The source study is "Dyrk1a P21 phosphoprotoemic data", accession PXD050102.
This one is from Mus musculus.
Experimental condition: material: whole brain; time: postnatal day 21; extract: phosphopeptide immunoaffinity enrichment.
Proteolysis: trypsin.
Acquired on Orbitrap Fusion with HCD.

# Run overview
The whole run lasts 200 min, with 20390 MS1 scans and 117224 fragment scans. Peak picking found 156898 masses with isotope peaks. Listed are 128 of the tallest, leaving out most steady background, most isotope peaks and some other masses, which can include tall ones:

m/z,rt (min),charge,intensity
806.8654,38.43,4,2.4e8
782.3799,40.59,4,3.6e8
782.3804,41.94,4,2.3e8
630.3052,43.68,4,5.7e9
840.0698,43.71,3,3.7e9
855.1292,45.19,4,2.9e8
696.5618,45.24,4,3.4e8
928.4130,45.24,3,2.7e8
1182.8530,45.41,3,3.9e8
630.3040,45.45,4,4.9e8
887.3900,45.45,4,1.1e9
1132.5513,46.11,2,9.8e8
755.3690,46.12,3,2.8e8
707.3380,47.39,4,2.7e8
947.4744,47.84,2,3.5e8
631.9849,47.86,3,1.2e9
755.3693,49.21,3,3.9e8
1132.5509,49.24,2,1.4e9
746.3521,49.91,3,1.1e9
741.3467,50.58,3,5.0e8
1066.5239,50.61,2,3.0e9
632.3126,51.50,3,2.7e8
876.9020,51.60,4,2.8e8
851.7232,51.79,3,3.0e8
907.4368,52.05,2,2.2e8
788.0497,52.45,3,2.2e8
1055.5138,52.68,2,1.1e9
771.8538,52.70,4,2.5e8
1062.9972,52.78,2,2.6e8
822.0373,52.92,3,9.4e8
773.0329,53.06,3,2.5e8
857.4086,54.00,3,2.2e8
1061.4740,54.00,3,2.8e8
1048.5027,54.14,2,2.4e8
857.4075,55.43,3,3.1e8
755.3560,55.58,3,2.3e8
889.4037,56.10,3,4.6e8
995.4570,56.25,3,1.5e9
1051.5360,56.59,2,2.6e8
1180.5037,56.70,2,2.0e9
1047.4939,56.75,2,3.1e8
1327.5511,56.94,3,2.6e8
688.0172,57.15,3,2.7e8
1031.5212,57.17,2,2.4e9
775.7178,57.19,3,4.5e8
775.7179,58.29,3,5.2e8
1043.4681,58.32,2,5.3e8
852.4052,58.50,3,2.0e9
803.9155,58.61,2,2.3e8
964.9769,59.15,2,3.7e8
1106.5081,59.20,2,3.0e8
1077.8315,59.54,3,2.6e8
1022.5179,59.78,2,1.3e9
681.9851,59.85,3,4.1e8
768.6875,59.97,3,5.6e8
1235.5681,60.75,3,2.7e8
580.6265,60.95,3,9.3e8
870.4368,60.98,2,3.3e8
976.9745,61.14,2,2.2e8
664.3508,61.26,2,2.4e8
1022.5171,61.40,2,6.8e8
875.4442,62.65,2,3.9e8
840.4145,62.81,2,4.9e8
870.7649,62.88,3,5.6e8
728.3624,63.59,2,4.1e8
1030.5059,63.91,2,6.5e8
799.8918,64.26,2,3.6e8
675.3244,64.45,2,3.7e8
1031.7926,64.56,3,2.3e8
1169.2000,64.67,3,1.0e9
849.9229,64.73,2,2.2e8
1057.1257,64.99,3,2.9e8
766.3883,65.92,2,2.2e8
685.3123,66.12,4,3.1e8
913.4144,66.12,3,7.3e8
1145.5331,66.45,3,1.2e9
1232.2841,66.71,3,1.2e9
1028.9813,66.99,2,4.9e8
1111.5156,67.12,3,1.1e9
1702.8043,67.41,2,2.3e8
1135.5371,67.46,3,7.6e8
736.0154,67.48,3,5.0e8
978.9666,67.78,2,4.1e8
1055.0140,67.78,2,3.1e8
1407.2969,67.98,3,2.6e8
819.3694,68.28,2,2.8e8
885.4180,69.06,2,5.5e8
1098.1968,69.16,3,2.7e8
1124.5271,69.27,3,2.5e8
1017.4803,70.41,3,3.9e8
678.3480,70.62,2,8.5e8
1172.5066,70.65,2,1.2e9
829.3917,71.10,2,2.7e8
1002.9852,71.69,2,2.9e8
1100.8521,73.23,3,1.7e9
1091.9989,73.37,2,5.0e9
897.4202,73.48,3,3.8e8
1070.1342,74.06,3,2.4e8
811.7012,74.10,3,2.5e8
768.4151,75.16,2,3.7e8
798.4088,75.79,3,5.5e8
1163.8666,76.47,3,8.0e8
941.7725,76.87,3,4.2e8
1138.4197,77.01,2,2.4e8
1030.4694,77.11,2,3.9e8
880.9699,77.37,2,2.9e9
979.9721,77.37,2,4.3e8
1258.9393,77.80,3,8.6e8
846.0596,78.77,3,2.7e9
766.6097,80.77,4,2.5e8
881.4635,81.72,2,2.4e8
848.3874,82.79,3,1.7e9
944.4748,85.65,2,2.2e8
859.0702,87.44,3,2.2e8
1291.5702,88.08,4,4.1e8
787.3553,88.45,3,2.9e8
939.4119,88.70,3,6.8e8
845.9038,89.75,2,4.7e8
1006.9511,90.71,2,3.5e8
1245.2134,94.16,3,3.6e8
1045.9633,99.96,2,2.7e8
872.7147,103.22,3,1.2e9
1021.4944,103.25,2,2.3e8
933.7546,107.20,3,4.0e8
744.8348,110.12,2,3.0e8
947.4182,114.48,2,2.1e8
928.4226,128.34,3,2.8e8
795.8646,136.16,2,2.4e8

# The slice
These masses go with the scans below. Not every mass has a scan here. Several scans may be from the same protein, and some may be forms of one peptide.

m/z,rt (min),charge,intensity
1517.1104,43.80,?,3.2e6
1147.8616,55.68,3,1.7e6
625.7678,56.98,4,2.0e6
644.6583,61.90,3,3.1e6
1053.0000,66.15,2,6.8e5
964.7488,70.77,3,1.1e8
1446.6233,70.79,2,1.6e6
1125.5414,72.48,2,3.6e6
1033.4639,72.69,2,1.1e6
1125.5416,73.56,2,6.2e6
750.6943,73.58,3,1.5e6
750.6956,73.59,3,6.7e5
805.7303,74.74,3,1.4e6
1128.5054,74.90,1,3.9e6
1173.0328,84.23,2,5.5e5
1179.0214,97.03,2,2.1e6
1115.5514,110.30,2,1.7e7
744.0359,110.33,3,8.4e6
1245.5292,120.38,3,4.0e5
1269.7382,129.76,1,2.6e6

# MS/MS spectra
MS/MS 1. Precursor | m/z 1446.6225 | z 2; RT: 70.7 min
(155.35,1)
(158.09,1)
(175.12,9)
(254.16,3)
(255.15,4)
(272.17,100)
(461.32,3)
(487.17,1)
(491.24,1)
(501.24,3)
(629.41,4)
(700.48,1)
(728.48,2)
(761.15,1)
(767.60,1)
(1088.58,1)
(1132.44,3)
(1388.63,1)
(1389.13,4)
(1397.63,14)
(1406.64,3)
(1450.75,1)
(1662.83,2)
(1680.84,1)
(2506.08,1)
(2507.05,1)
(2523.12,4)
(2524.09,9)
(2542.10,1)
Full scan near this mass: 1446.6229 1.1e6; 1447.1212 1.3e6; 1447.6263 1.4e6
Fragment matches: 175.12: y1 +R, 272.17: y2 +P, 501.24: y4 +ND, 1132.44: y9, 461.32: b1 +(+304.21)-R, 158.09: y1-NH3, 254.16: y2-H2O, 255.15: y2-NH3, 629.41: b3-H3PO4, 728.48: b4-H3PO4, 1088.58: b7-H3PO4, 1450.75: b10-H3PO4, 1662.83: b12-H3PO4, 1397.63: precursor-H3PO4^2
Candidates, best first:
1. (+304.21)-RVS(+79.97)VC(+57.02)AETFNPDEEEEDNDPR (prob. 98%)
From: cAMP-dependent protein kinase type II-alpha regulatory subunit (Prkar2a, P12367)

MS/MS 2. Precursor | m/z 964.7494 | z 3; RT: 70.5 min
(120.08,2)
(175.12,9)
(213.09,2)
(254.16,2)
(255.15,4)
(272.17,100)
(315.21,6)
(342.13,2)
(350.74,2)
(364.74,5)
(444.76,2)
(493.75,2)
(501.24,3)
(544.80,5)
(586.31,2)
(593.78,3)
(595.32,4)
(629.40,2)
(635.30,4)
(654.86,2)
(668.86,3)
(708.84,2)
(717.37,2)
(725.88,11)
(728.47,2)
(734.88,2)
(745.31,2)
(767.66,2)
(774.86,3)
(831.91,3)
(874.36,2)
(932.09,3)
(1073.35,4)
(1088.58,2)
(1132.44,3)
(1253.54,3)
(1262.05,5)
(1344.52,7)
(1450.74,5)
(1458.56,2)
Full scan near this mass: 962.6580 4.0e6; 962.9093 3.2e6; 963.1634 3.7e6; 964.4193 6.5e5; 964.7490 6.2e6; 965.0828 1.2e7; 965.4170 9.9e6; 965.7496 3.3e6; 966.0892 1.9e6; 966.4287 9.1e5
Same neutral mass as scan 1, at another charge and at about the same time. Shared peaks include scan 1's y1, y2, y4 and y9.
Fragment matches: 175.12: y1 +R, 272.17: y2 +P, 501.24: y4 +ND, 745.31: y6 +ED, 874.36: y7 +E, 1132.44: y9 +EE, 1344.52: y11 +PD, 1458.56: y12 +N, 493.75: b5^2, 593.78: b7^2 +AE, 774.86: b10^2 +TFN, 254.16: y2-H2O, 255.15: y2-NH3, 629.40: b3-H3PO4, 315.21: b3-H3PO4^2, 728.47: b4-H3PO4, 364.74: b4-H3PO4^2, 444.76: b5-H3PO4^2, 1088.58: b7-H3PO4, 544.80: b7-H3PO4^2, 595.32: b8-H3PO4^2, 635.30: b8-H2O^2, 668.86: b9-H3PO4^2, 708.84: b9-H2O^2, 1450.74: b10-H3PO4, 725.88: b10-H3PO4^2, 831.91: b12-H3PO4^2, 1262.05: b19-H3PO4^2, 932.09: precursor-H3PO4^3, 213.09: internal-PD, 342.13: internal-PDE, 120.08: immonium F
Candidates, best first:
1. (+304.21)-RVS(+79.97)VC(+57.02)AETFNPDEEEEDNDPR (prob. 99%)
From: cAMP-dependent protein kinase type II-alpha regulatory subunit (Prkar2a, P12367)

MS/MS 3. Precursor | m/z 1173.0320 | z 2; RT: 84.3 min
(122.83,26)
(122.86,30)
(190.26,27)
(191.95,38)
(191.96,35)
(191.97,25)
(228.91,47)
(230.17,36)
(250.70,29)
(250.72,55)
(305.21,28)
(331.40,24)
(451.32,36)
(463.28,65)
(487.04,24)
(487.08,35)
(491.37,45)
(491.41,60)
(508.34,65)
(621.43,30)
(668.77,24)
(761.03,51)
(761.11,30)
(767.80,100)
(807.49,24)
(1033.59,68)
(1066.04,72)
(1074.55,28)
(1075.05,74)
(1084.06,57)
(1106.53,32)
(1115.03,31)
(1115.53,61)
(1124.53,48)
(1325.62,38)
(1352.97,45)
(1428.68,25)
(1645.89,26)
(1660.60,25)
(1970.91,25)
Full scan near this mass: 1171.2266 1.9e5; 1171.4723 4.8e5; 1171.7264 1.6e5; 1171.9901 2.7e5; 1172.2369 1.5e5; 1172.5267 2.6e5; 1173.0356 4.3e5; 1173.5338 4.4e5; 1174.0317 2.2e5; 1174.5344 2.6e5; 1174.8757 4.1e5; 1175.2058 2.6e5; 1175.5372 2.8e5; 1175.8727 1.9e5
Fragment matches: 451.32: y1 +K(+304.21), 508.34: y2 +G, 621.43: y3 +L, 807.49: y5 +GE, 1033.59: y7 +PE, 463.28: b2 +(+304.21)-GT, 305.21: cleaved tag
Candidates, best first:
1. (+304.21)-GTPS(+79.97)S(+79.97)SDSEPEGELGK(+304.21) (prob. 20%)
2. (+304.21)-GTPS(+79.97)SS(+79.97)DSEPEGELGK(+304.21) (prob. 20%)
3. (+304.21)-GTPSS(+79.97)S(+79.97)DSEPEGELGK(+304.21) (prob. 15%)
4. (+304.21)-GTPS(+79.97)SSDS(+79.97)EPEGELGK(+304.21) (prob. 15%)
The fragments leave the site open.
From: Hepatoma-derived growth factor-related protein 2 (Hdgfl2, Q3UMU9), if the peptide is right

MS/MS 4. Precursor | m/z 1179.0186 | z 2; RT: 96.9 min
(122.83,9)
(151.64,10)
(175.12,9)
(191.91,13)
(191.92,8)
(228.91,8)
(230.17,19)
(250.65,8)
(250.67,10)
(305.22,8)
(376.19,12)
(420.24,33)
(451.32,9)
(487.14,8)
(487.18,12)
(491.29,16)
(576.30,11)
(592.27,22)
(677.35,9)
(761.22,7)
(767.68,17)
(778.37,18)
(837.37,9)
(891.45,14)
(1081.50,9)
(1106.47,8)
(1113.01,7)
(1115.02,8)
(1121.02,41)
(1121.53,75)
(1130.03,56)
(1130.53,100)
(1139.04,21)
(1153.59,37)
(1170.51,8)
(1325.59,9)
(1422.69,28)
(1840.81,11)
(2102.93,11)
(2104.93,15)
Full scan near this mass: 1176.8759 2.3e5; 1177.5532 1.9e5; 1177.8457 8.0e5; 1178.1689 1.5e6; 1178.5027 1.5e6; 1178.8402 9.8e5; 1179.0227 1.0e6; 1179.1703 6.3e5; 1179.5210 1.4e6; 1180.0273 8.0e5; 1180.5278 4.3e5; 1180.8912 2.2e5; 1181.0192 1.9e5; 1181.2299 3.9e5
Fragment matches: 175.12: y1 +R, 376.19: y3 +NS, 592.27: y5 +SE, 778.37: y7 +SV, 891.45: y8 +L, 1153.59: y10 +YV, 1422.69: y13 +PGD, 420.24: b1 +(+304.21)-D, 576.30: b3-H3PO4, 677.35: b4-H3PO4, 837.37: b5-H3PO4, 1106.47: b8-H3PO4, 1130.03: precursor-H3PO4^2, 1170.51: precursor-NH3^2, 305.22: cleaved tag, 1130.53: precursor-H3PO4^2 13C
Candidates, best first:
1. (+304.21)-DSS(+79.97)TC(+57.02)PGDYVLSVSENSR (prob. 55%)
2. (+304.21)-DS(+79.97)STC(+57.02)PGDYVLSVSENSR (prob. 20%)
3. (+304.21)-DSST(+79.97)C(+57.02)PGDYVLSVSENSR (prob. 20%)
The fragments leave the site open.
From: Crk-like protein (Crkl, P47941)

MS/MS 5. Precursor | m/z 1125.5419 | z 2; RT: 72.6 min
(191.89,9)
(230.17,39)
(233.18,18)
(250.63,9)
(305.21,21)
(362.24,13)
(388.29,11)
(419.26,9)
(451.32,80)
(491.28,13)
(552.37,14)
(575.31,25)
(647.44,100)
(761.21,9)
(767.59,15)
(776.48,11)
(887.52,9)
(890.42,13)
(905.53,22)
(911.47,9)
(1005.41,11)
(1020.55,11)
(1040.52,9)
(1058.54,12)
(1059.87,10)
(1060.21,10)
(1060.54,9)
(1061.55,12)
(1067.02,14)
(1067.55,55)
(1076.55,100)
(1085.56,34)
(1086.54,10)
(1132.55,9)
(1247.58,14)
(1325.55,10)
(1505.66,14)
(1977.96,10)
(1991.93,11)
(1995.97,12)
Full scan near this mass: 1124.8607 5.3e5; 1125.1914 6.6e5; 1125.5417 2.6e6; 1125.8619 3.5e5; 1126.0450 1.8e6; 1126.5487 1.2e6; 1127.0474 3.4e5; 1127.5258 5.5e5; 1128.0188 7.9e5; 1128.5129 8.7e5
Fragment matches: 451.32: y1 +K(+304.21), 647.44: y3 +PV, 776.48: y4 +E, 905.53: y5 +E, 1020.55: y6 +D, 362.24: b1 +(+304.21)-G, 419.26: b2 +G, 887.52: y5-H2O, 890.42: b7-H3PO4, 1132.55: b9-H3PO4, 1247.58: b10-H3PO4, 1505.66: b12-H3PO4, 1076.55: precursor-H3PO4^2, 305.21: cleaved tag
Candidates, best first:
1. (+304.21)-GGSS(+79.97)GEELEDEEPVK(+304.21) (prob. 65%)
2. (+304.21)-GGS(+79.97)SGEELEDEEPVK(+304.21) (prob. 35%)
The fragments leave the site open.
From: Hepatoma-derived growth factor-related protein 2 (Hdgfl2, Q3UMU9)

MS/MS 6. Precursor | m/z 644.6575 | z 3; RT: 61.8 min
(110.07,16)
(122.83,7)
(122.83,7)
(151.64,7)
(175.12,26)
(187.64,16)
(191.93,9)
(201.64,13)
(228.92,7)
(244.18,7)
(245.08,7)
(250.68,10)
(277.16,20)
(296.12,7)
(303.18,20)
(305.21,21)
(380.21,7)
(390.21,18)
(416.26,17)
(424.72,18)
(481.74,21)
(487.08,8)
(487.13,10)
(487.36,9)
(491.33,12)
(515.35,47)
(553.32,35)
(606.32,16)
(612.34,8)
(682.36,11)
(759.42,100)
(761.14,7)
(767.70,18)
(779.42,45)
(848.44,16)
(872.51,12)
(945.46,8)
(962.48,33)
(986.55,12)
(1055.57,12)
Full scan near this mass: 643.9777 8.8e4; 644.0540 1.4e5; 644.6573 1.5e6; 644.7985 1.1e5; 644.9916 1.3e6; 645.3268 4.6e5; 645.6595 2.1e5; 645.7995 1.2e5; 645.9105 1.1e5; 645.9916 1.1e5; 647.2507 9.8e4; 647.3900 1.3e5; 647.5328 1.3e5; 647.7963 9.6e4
Fragment matches: 175.12: y1 +R, 303.18: y2 +Q, 416.26: y3 +I, 553.32: y4 +H, 277.16: y4^2, 682.36: y5 +E, 779.42: y6 +P, 390.21: y6^2, 515.35: b2 +(+304.21)-PI, 759.42: b4 +ED, 872.51: b5 +I, 986.55: b6 +N, 848.44: y7-H3PO4, 424.72: y7-H3PO4^2, 962.48: y8-H3PO4, 481.74: y8-H3PO4^2, 1055.57: b7-H3PO4, 487.36: a2, 245.08: internal-ED, 110.07: immonium H, 305.21: cleaved tag
Candidates, best first:
1. (+304.21)-PIEDINS(+79.97)PEHIQR (prob. 99%)
From: Gamma-aminobutyric acid type B receptor subunit 2 (Gabbr2, Q80T41)

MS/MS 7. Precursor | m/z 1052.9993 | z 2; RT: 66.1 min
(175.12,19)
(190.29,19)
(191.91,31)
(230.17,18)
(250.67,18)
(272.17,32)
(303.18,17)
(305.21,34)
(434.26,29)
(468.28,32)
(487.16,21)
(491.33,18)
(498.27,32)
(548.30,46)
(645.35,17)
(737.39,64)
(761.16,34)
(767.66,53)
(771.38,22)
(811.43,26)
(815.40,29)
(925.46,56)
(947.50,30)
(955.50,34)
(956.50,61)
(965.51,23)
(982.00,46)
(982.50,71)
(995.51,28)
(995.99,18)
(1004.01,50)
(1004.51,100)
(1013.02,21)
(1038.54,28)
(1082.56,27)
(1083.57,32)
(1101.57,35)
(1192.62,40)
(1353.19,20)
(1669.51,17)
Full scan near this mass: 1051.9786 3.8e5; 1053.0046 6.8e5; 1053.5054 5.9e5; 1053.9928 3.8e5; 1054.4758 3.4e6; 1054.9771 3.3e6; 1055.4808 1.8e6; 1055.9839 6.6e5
Fragment matches: 175.12: y1 +R, 303.18: y2 +Q, 468.28: b1 +(+304.21)-Y, 925.46: b5, 1192.62: b8 +PGI, 815.40: y8-H3PO4, 1082.56: y11-H3PO4, 1004.51: b6-H2O, 1004.01: precursor-H3PO4^2, 305.21: cleaved tag, 1083.57: y11-H3PO4 13C
Candidates, best first:
1. (+304.21)-YQEAEPGIPGSTTS(+79.97)QR (prob. 50%)
2. (+304.21)-YQEAEPGIPGS(+79.97)TTSQR (prob. 20%)
3. (+304.21)-YQEAEPGIPGST(+79.97)TSQR (prob. 10%)
4. (+304.21)-YQEAEPGIPGSTT(+79.97)SQR (prob. 10%)
The fragments leave the site open.
From: Splicing regulator ARVCF (Arvcf, P98203)

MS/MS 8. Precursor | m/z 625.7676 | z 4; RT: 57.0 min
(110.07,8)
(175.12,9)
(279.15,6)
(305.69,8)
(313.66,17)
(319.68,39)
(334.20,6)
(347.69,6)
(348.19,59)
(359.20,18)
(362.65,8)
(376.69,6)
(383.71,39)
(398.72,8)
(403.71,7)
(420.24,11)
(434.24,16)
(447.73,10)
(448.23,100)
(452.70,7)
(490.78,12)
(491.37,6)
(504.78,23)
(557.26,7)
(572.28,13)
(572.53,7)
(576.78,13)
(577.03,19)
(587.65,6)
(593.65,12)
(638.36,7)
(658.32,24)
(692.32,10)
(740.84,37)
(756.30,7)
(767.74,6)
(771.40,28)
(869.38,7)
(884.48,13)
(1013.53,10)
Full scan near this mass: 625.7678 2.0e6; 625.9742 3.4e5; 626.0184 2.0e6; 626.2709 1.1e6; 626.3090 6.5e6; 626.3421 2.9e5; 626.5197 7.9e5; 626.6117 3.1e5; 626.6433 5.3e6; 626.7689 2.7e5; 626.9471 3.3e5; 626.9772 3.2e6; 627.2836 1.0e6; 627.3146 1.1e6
Fragment matches: 175.12: y1 +R, 376.69: y5^2, 420.24: b1 +(+304.21)-D, 279.15: b2^2 +H, 362.65: b3^2 +S(+79.97), 692.32: y11-H3PO4^2, 740.84: y12-H3PO4^2, 313.66: b3-H3PO4^2, 452.70: b5-H2O^2, 110.07: immonium H
Candidates, best first:
1. (+304.21)-DHS(+79.97)PTPSVFNS(+79.97)DEERYR (prob. 45%)
2. (+304.21)-DHS(+79.97)PTPS(+79.97)VFNSDEERYR (prob. 35%)
The fragments leave the site open.
From: Pre-mRNA 3'-end-processing factor FIP1 (Fip1l1, Q9D824)

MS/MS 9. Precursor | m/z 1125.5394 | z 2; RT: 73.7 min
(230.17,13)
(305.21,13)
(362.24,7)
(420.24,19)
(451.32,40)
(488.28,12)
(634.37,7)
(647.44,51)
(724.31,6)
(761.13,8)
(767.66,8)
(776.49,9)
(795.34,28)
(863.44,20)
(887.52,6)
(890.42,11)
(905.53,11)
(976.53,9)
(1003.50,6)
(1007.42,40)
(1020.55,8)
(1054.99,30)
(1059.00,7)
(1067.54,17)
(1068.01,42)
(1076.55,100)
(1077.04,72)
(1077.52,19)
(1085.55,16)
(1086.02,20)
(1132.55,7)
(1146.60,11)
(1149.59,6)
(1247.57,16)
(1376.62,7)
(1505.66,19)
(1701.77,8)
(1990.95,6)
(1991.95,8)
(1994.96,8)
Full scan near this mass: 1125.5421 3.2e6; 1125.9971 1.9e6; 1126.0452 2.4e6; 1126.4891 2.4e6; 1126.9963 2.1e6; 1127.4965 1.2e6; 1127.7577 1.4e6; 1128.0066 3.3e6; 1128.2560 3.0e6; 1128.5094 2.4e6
Fragment matches: 451.32: y1 +K(+304.21), 647.44: y3 +PV, 776.49: y4 +E, 905.53: y5 +E, 1020.55: y6 +D, 1149.59: y7 +E, 362.24: b1 +(+304.21)-G, 887.52: y5-H2O, 488.28: b3-H3PO4, 890.42: b7-H3PO4, 1003.50: b8-H3PO4, 1132.55: b9-H3PO4, 1247.57: b10-H3PO4, 1376.62: b11-H3PO4, 1505.66: b12-H3PO4, 1701.77: b14-H3PO4, 1076.55: precursor-H3PO4^2, 305.21: cleaved tag
Candidates, best first:
1. (+304.21)-GGS(+79.97)SGEELEDEEPVK(+304.21) (prob. 90%)
2. (+304.21)-GGSS(+79.97)GEELEDEEPVK(+304.21) (prob. 10%)
The fragments leave the site open.
From: Hepatoma-derived growth factor-related protein 2 (Hdgfl2, Q3UMU9)

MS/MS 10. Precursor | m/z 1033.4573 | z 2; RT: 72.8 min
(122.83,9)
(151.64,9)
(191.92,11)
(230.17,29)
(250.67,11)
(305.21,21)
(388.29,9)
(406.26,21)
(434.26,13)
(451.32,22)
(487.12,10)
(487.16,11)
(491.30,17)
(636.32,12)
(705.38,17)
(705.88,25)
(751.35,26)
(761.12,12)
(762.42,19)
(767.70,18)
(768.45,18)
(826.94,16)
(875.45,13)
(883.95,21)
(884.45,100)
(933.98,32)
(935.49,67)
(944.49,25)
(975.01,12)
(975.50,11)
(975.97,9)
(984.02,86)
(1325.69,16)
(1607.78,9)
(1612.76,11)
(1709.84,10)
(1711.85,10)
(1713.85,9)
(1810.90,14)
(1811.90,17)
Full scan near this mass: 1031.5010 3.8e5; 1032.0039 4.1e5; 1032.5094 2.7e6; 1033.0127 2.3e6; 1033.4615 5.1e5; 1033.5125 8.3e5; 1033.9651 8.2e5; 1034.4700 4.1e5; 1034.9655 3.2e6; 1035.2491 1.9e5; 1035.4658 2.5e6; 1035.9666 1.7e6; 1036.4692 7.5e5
Fragment matches: 451.32: y1 +K(+304.21), 768.45: y4 +TSE, 406.26: b1 +(+304.21)-T, 305.21: cleaved tag
Candidates, best first:
1. (+304.21)-TLGS(+79.97)DS(+79.97)TGDTSEK(+304.21) (prob. 45%)
2. (+304.21)-TLGS(+79.97)DST(+79.97)GDTSEK(+304.21) (prob. 25%)
3. (+304.21)-TLGSDS(+79.97)T(+79.97)GDTSEK(+304.21) (prob. 15%)
The fragments leave the site open.
From: Splicing regulator ARVCF (Arvcf, P98203)

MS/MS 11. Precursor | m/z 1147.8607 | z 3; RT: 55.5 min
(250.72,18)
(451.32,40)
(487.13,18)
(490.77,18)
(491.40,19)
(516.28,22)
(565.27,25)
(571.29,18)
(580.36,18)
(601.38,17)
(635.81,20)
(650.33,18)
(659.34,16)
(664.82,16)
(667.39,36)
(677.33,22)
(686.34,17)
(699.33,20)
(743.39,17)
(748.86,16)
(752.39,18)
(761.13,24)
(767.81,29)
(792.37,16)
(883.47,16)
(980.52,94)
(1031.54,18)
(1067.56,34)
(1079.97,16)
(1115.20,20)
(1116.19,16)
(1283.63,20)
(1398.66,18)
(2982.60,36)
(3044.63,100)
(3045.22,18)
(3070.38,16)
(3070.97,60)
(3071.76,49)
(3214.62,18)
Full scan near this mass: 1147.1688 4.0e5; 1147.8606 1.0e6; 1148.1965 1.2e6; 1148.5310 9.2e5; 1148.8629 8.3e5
Fragment matches: 451.32: y1 +K(+304.21), 580.36: y2 +E, 667.39: y3 +S, 883.47: y5 +SE, 980.52: y6 +P, 490.77: y6^2, 1067.56: y7 +S, 1283.63: y9 +SE, 1398.66: y10 +D, 565.27: b7^2, 664.82: b9^2 +QA, 1079.97: b17^2, 601.38: b3-H3PO4, 1031.54: b7-H3PO4, 516.28: b7-H3PO4^2, 659.34: b10-H3PO4^2, 699.33: b10-H2O^2, 748.86: b11-H2O^2, 752.39: b12-H3PO4^2, 792.37: b12-H2O^2, 1115.20: precursor-H3PO4^3
Candidates, best first:
1. (+304.21)-RAS(+79.97)SDLDQASVSPSEEDSESPSESEK(+304.21) (prob. 60%)
2. (+304.21)-RASS(+79.97)DLDQASVSPSEEDSESPSESEK(+304.21) (prob. 35%)
The fragments leave the site open.
From: Hepatoma-derived growth factor-related protein 2 (Hdgfl2, Q3UMU9)

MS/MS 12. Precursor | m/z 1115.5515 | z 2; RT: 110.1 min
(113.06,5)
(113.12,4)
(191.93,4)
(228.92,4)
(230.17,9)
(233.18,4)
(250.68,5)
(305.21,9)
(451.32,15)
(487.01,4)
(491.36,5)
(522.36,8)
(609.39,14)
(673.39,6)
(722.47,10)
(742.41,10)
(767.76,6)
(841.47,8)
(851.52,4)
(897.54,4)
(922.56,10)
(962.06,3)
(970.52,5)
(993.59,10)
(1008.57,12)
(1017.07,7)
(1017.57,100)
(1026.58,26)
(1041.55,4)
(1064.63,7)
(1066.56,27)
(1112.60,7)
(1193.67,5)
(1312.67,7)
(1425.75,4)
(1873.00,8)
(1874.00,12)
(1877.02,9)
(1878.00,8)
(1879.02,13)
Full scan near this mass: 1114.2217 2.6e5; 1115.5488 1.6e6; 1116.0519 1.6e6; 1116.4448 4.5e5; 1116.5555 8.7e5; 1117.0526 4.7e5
Fragment matches: 451.32: y1 +K(+304.21), 522.36: y2 +A, 609.39: y3 +S, 722.47: y4 +L, 851.52: y5 +E, 922.56: y6 +A, 993.59: y7 +A, 1064.63: y8 +A, 1193.67: y9 +E, 897.54: y12-H3PO4^2, 962.06: y13-H3PO4^2, 673.39: b3-H3PO4, 1066.56: precursor-H3PO4^2, 305.21: cleaved tag
Candidates, best first:
1. (+42.01)-S(+79.97)EK(+304.21)S(+79.97)VEAAAELSAK(+304.21) (prob. 99%)
From: Ptms protein (Ptms, Q66JR8)

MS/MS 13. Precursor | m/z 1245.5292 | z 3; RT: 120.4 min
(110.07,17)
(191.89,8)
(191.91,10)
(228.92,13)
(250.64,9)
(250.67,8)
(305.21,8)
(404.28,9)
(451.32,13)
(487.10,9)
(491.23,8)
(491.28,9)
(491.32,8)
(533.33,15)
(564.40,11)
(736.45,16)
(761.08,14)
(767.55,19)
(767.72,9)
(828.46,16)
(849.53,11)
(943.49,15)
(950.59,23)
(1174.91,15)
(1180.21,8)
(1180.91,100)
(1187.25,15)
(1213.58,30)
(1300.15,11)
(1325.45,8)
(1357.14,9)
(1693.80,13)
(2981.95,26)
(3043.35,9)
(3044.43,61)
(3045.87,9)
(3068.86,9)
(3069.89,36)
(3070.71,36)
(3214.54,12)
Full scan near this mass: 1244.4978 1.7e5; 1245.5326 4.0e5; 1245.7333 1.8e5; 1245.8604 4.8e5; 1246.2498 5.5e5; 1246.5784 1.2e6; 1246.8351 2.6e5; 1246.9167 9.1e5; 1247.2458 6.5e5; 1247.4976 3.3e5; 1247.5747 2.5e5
Fragment matches: 451.32: y1 +K(+304.21), 564.40: y2 +I, 736.45: y4 +GD, 849.53: y5 +I, 950.59: y6 +T, 404.28: b1 +(+304.21)-V, 110.07: immonium H, 305.21: cleaved tag
Candidates, best first:
1. (+304.21)-VT(+79.97)ETEDDS(+79.97)DSDSDDDEDDVHVTIGDIK(+304.21) (prob. 10%)
2. (+304.21)-VTET(+79.97)EDDS(+79.97)DSDSDDDEDDVHVTIGDIK(+304.21) (prob. 10%)
3. (+304.21)-VT(+79.97)ETEDDSDS(+79.97)DSDDDEDDVHVTIGDIK(+304.21) (prob. 5%)
4. (+304.21)-VT(+79.97)ETEDDSDSDS(+79.97)DDDEDDVHVTIGDIK(+304.21) (prob. 5%)
The fragments leave the site open.
From: Pre-mRNA 3'-end-processing factor FIP1 (Fip1l1, Q9D824), if the peptide is right

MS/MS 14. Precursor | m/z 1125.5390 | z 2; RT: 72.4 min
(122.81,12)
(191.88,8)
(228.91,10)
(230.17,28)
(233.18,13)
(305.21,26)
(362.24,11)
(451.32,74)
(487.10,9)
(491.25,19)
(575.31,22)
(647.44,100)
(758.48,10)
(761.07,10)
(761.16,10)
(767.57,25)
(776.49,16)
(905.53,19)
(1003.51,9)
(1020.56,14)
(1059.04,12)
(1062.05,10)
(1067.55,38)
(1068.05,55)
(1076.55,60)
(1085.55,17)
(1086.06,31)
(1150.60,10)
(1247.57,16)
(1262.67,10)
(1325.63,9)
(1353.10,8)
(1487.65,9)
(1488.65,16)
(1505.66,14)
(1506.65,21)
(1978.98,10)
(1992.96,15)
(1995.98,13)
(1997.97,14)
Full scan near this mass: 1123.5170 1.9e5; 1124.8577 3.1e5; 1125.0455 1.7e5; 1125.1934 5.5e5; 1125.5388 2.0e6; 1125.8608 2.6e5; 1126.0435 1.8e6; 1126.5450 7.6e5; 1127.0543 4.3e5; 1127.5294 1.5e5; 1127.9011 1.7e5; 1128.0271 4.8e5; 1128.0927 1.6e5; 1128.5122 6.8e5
The same precursor as scan 9. A modification may sit on another residue here, which would move the fragments between the two sites. The peaks in common include scan 9's b1, y1, y3, y4, y5 and y6.
Fragment matches: 451.32: y1 +K(+304.21), 647.44: y3 +PV, 776.49: y4 +E, 905.53: y5 +E, 1020.56: y6 +D, 1262.67: y8 +LE, 362.24: b1 +(+304.21)-G, 758.48: y4-H2O, 1003.51: b8-H3PO4, 1247.57: b10-H3PO4, 1505.66: b12-H3PO4, 1076.55: precursor-H3PO4^2, 305.21: cleaved tag, 1506.65: b12-H3PO4 13C
Candidates, best first:
1. (+304.21)-GGSS(+79.97)GEELEDEEPVK(+304.21) (prob. 65%)
2. (+304.21)-GGS(+79.97)SGEELEDEEPVK(+304.21) (prob. 35%)
The fragments leave the site open.
From: Hepatoma-derived growth factor-related protein 2 (Hdgfl2, Q3UMU9)

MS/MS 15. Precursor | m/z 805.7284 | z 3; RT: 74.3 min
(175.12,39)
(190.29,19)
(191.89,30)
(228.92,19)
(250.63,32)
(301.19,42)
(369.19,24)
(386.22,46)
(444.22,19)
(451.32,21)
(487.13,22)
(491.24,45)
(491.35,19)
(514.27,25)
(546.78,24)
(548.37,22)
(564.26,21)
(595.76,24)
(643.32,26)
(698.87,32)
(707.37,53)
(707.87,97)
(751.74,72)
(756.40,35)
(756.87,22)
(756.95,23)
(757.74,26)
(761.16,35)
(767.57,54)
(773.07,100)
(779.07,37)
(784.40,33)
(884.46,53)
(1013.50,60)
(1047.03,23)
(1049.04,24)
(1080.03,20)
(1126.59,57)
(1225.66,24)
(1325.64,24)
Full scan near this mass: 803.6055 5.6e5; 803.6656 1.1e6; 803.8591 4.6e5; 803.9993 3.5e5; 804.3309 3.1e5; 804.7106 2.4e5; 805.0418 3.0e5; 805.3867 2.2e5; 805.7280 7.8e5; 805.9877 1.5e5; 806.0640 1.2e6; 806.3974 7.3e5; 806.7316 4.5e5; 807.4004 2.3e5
Fragment matches: 175.12: y1 +R, 386.22: y3 +PN, 514.27: y4 +Q, 643.32: y5 +E, 756.40: y6 +L, 884.46: y7 +Q, 1013.50: y8 +E, 1126.59: y9 +L, 1225.66: y10 +V, 595.76: b8^2, 369.19: y3-NH3, 301.19: b3-H3PO4^2, 546.78: b8-H3PO4^2, 773.07: precursor-H3PO4^3, 784.40: precursor-CH4SO^3
Candidates, best first:
1. (+304.21)-RAS(+79.97)SEM(+15.99)GAVLEQLEQPNR (prob. 95%)
From: Protocadherin 17 (Pcdh17, Q5HZI5)

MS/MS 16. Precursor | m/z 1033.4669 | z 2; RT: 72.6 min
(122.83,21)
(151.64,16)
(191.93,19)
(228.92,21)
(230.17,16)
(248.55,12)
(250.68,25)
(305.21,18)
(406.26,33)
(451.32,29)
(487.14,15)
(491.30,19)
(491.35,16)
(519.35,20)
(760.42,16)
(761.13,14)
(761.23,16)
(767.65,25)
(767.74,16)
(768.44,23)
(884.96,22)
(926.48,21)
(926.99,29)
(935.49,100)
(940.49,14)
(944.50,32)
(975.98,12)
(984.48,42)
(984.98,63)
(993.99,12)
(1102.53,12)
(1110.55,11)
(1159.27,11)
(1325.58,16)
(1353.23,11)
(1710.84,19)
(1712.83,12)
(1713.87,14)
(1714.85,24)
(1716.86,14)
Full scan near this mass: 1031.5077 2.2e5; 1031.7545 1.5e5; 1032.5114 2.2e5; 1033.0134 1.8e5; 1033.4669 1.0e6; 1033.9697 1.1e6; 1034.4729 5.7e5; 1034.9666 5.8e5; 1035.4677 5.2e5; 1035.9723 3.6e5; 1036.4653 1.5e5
Fragment matches: 451.32: y1 +K(+304.21), 768.44: y4 +TSE, 940.49: y6 +GD, 406.26: b1 +(+304.21)-T, 519.35: b2 +L, 1110.55: y8-H3PO4, 760.42: b5-H3PO4, 491.35: a2, 984.48: precursor-H3PO4^2, 305.21: cleaved tag, 984.98: precursor-H3PO4^2 13C
Candidates, best first:
1. (+304.21)-TLGS(+79.97)DS(+79.97)TGDTSEK(+304.21) (prob. 50%)
2. (+304.21)-TLGS(+79.97)DST(+79.97)GDTSEK(+304.21) (prob. 50%)
The fragments leave the site open.
From: Splicing regulator ARVCF (Arvcf, P98203)

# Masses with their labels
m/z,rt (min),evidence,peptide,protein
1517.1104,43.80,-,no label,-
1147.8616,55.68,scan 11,(+304.21)-RAS(+79.97)SDLDQASVSPSEEDSESPSESEK(+304.21) (site uncertain),Hdgfl2
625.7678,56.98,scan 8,(+304.21)-DHS(+79.97)PTPSVFNS(+79.97)DEERYR (site uncertain),Fip1l1
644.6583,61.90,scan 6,(+304.21)-PIEDINS(+79.97)PEHIQR,Gabbr2
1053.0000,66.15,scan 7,(+304.21)-YQEAEPGIPGSTTS(+79.97)QR (site uncertain),Arvcf
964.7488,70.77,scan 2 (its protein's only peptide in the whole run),(+304.21)-RVS(+79.97)VC(+57.02)AETFNPDEEEEDNDPR,Prkar2a (rests on one peptide)
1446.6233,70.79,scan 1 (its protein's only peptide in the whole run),(+304.21)-RVS(+79.97)VC(+57.02)AETFNPDEEEEDNDPR,Prkar2a (rests on one peptide)
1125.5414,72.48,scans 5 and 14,(+304.21)-GGSS(+79.97)GEELEDEEPVK(+304.21) (site uncertain),Hdgfl2
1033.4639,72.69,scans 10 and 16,(+304.21)-TLGS(+79.97)DS(+79.97)TGDTSEK(+304.21) (site uncertain),Arvcf
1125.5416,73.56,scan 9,(+304.21)-GGS(+79.97)SGEELEDEEPVK(+304.21) (site uncertain),Hdgfl2
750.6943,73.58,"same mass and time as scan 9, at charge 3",(+304.21)-GGS(+79.97)SGEELEDEEPVK(+304.21) (site uncertain),Hdgfl2
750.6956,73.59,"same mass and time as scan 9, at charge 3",(+304.21)-GGS(+79.97)SGEELEDEEPVK(+304.21) (site uncertain),Hdgfl2
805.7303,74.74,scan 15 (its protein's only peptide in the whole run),(+304.21)-RAS(+79.97)SEM(+15.99)GAVLEQLEQPNR,Pcdh17 (rests on one peptide)
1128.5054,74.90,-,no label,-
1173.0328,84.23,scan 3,(+304.21)-GTPS(+79.97)S(+79.97)SDSEPEGELGK(+304.21) (only a guess),"Hdgfl2, if the peptide is right"
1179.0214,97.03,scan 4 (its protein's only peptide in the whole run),(+304.21)-DSS(+79.97)TC(+57.02)PGDYVLSVSENSR (site uncertain),Crkl (rests on one peptide)
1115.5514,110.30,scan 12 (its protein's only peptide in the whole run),(+42.01)-S(+79.97)EK(+304.21)S(+79.97)VEAAAELSAK(+304.21),Ptms (rests on one peptide)
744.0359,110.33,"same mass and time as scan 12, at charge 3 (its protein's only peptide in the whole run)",(+42.01)-S(+79.97)EK(+304.21)S(+79.97)VEAAAELSAK(+304.21),Ptms (rests on one peptide)
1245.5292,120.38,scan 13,(+304.21)-VT(+79.97)ETEDDS(+79.97)DSDSDDDEDDVHVTIGDIK(+304.21) (only a guess),"Fip1l1, if the peptide is right"
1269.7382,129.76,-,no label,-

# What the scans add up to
- Scans 5, 9, 11 and 14: 2 peptides of Hepatoma-derived growth factor-related protein 2 (Hdgfl2, Q3UMU9). These scans cover residues 172-197 and 364-378 of its 669 residues. Scan 3 may belong here too.
- Scans 7, 10 and 16: 2 peptides of Splicing regulator ARVCF (Arvcf, P98203). These scans cover residues 594-609 and 911-923 of its 962 residues.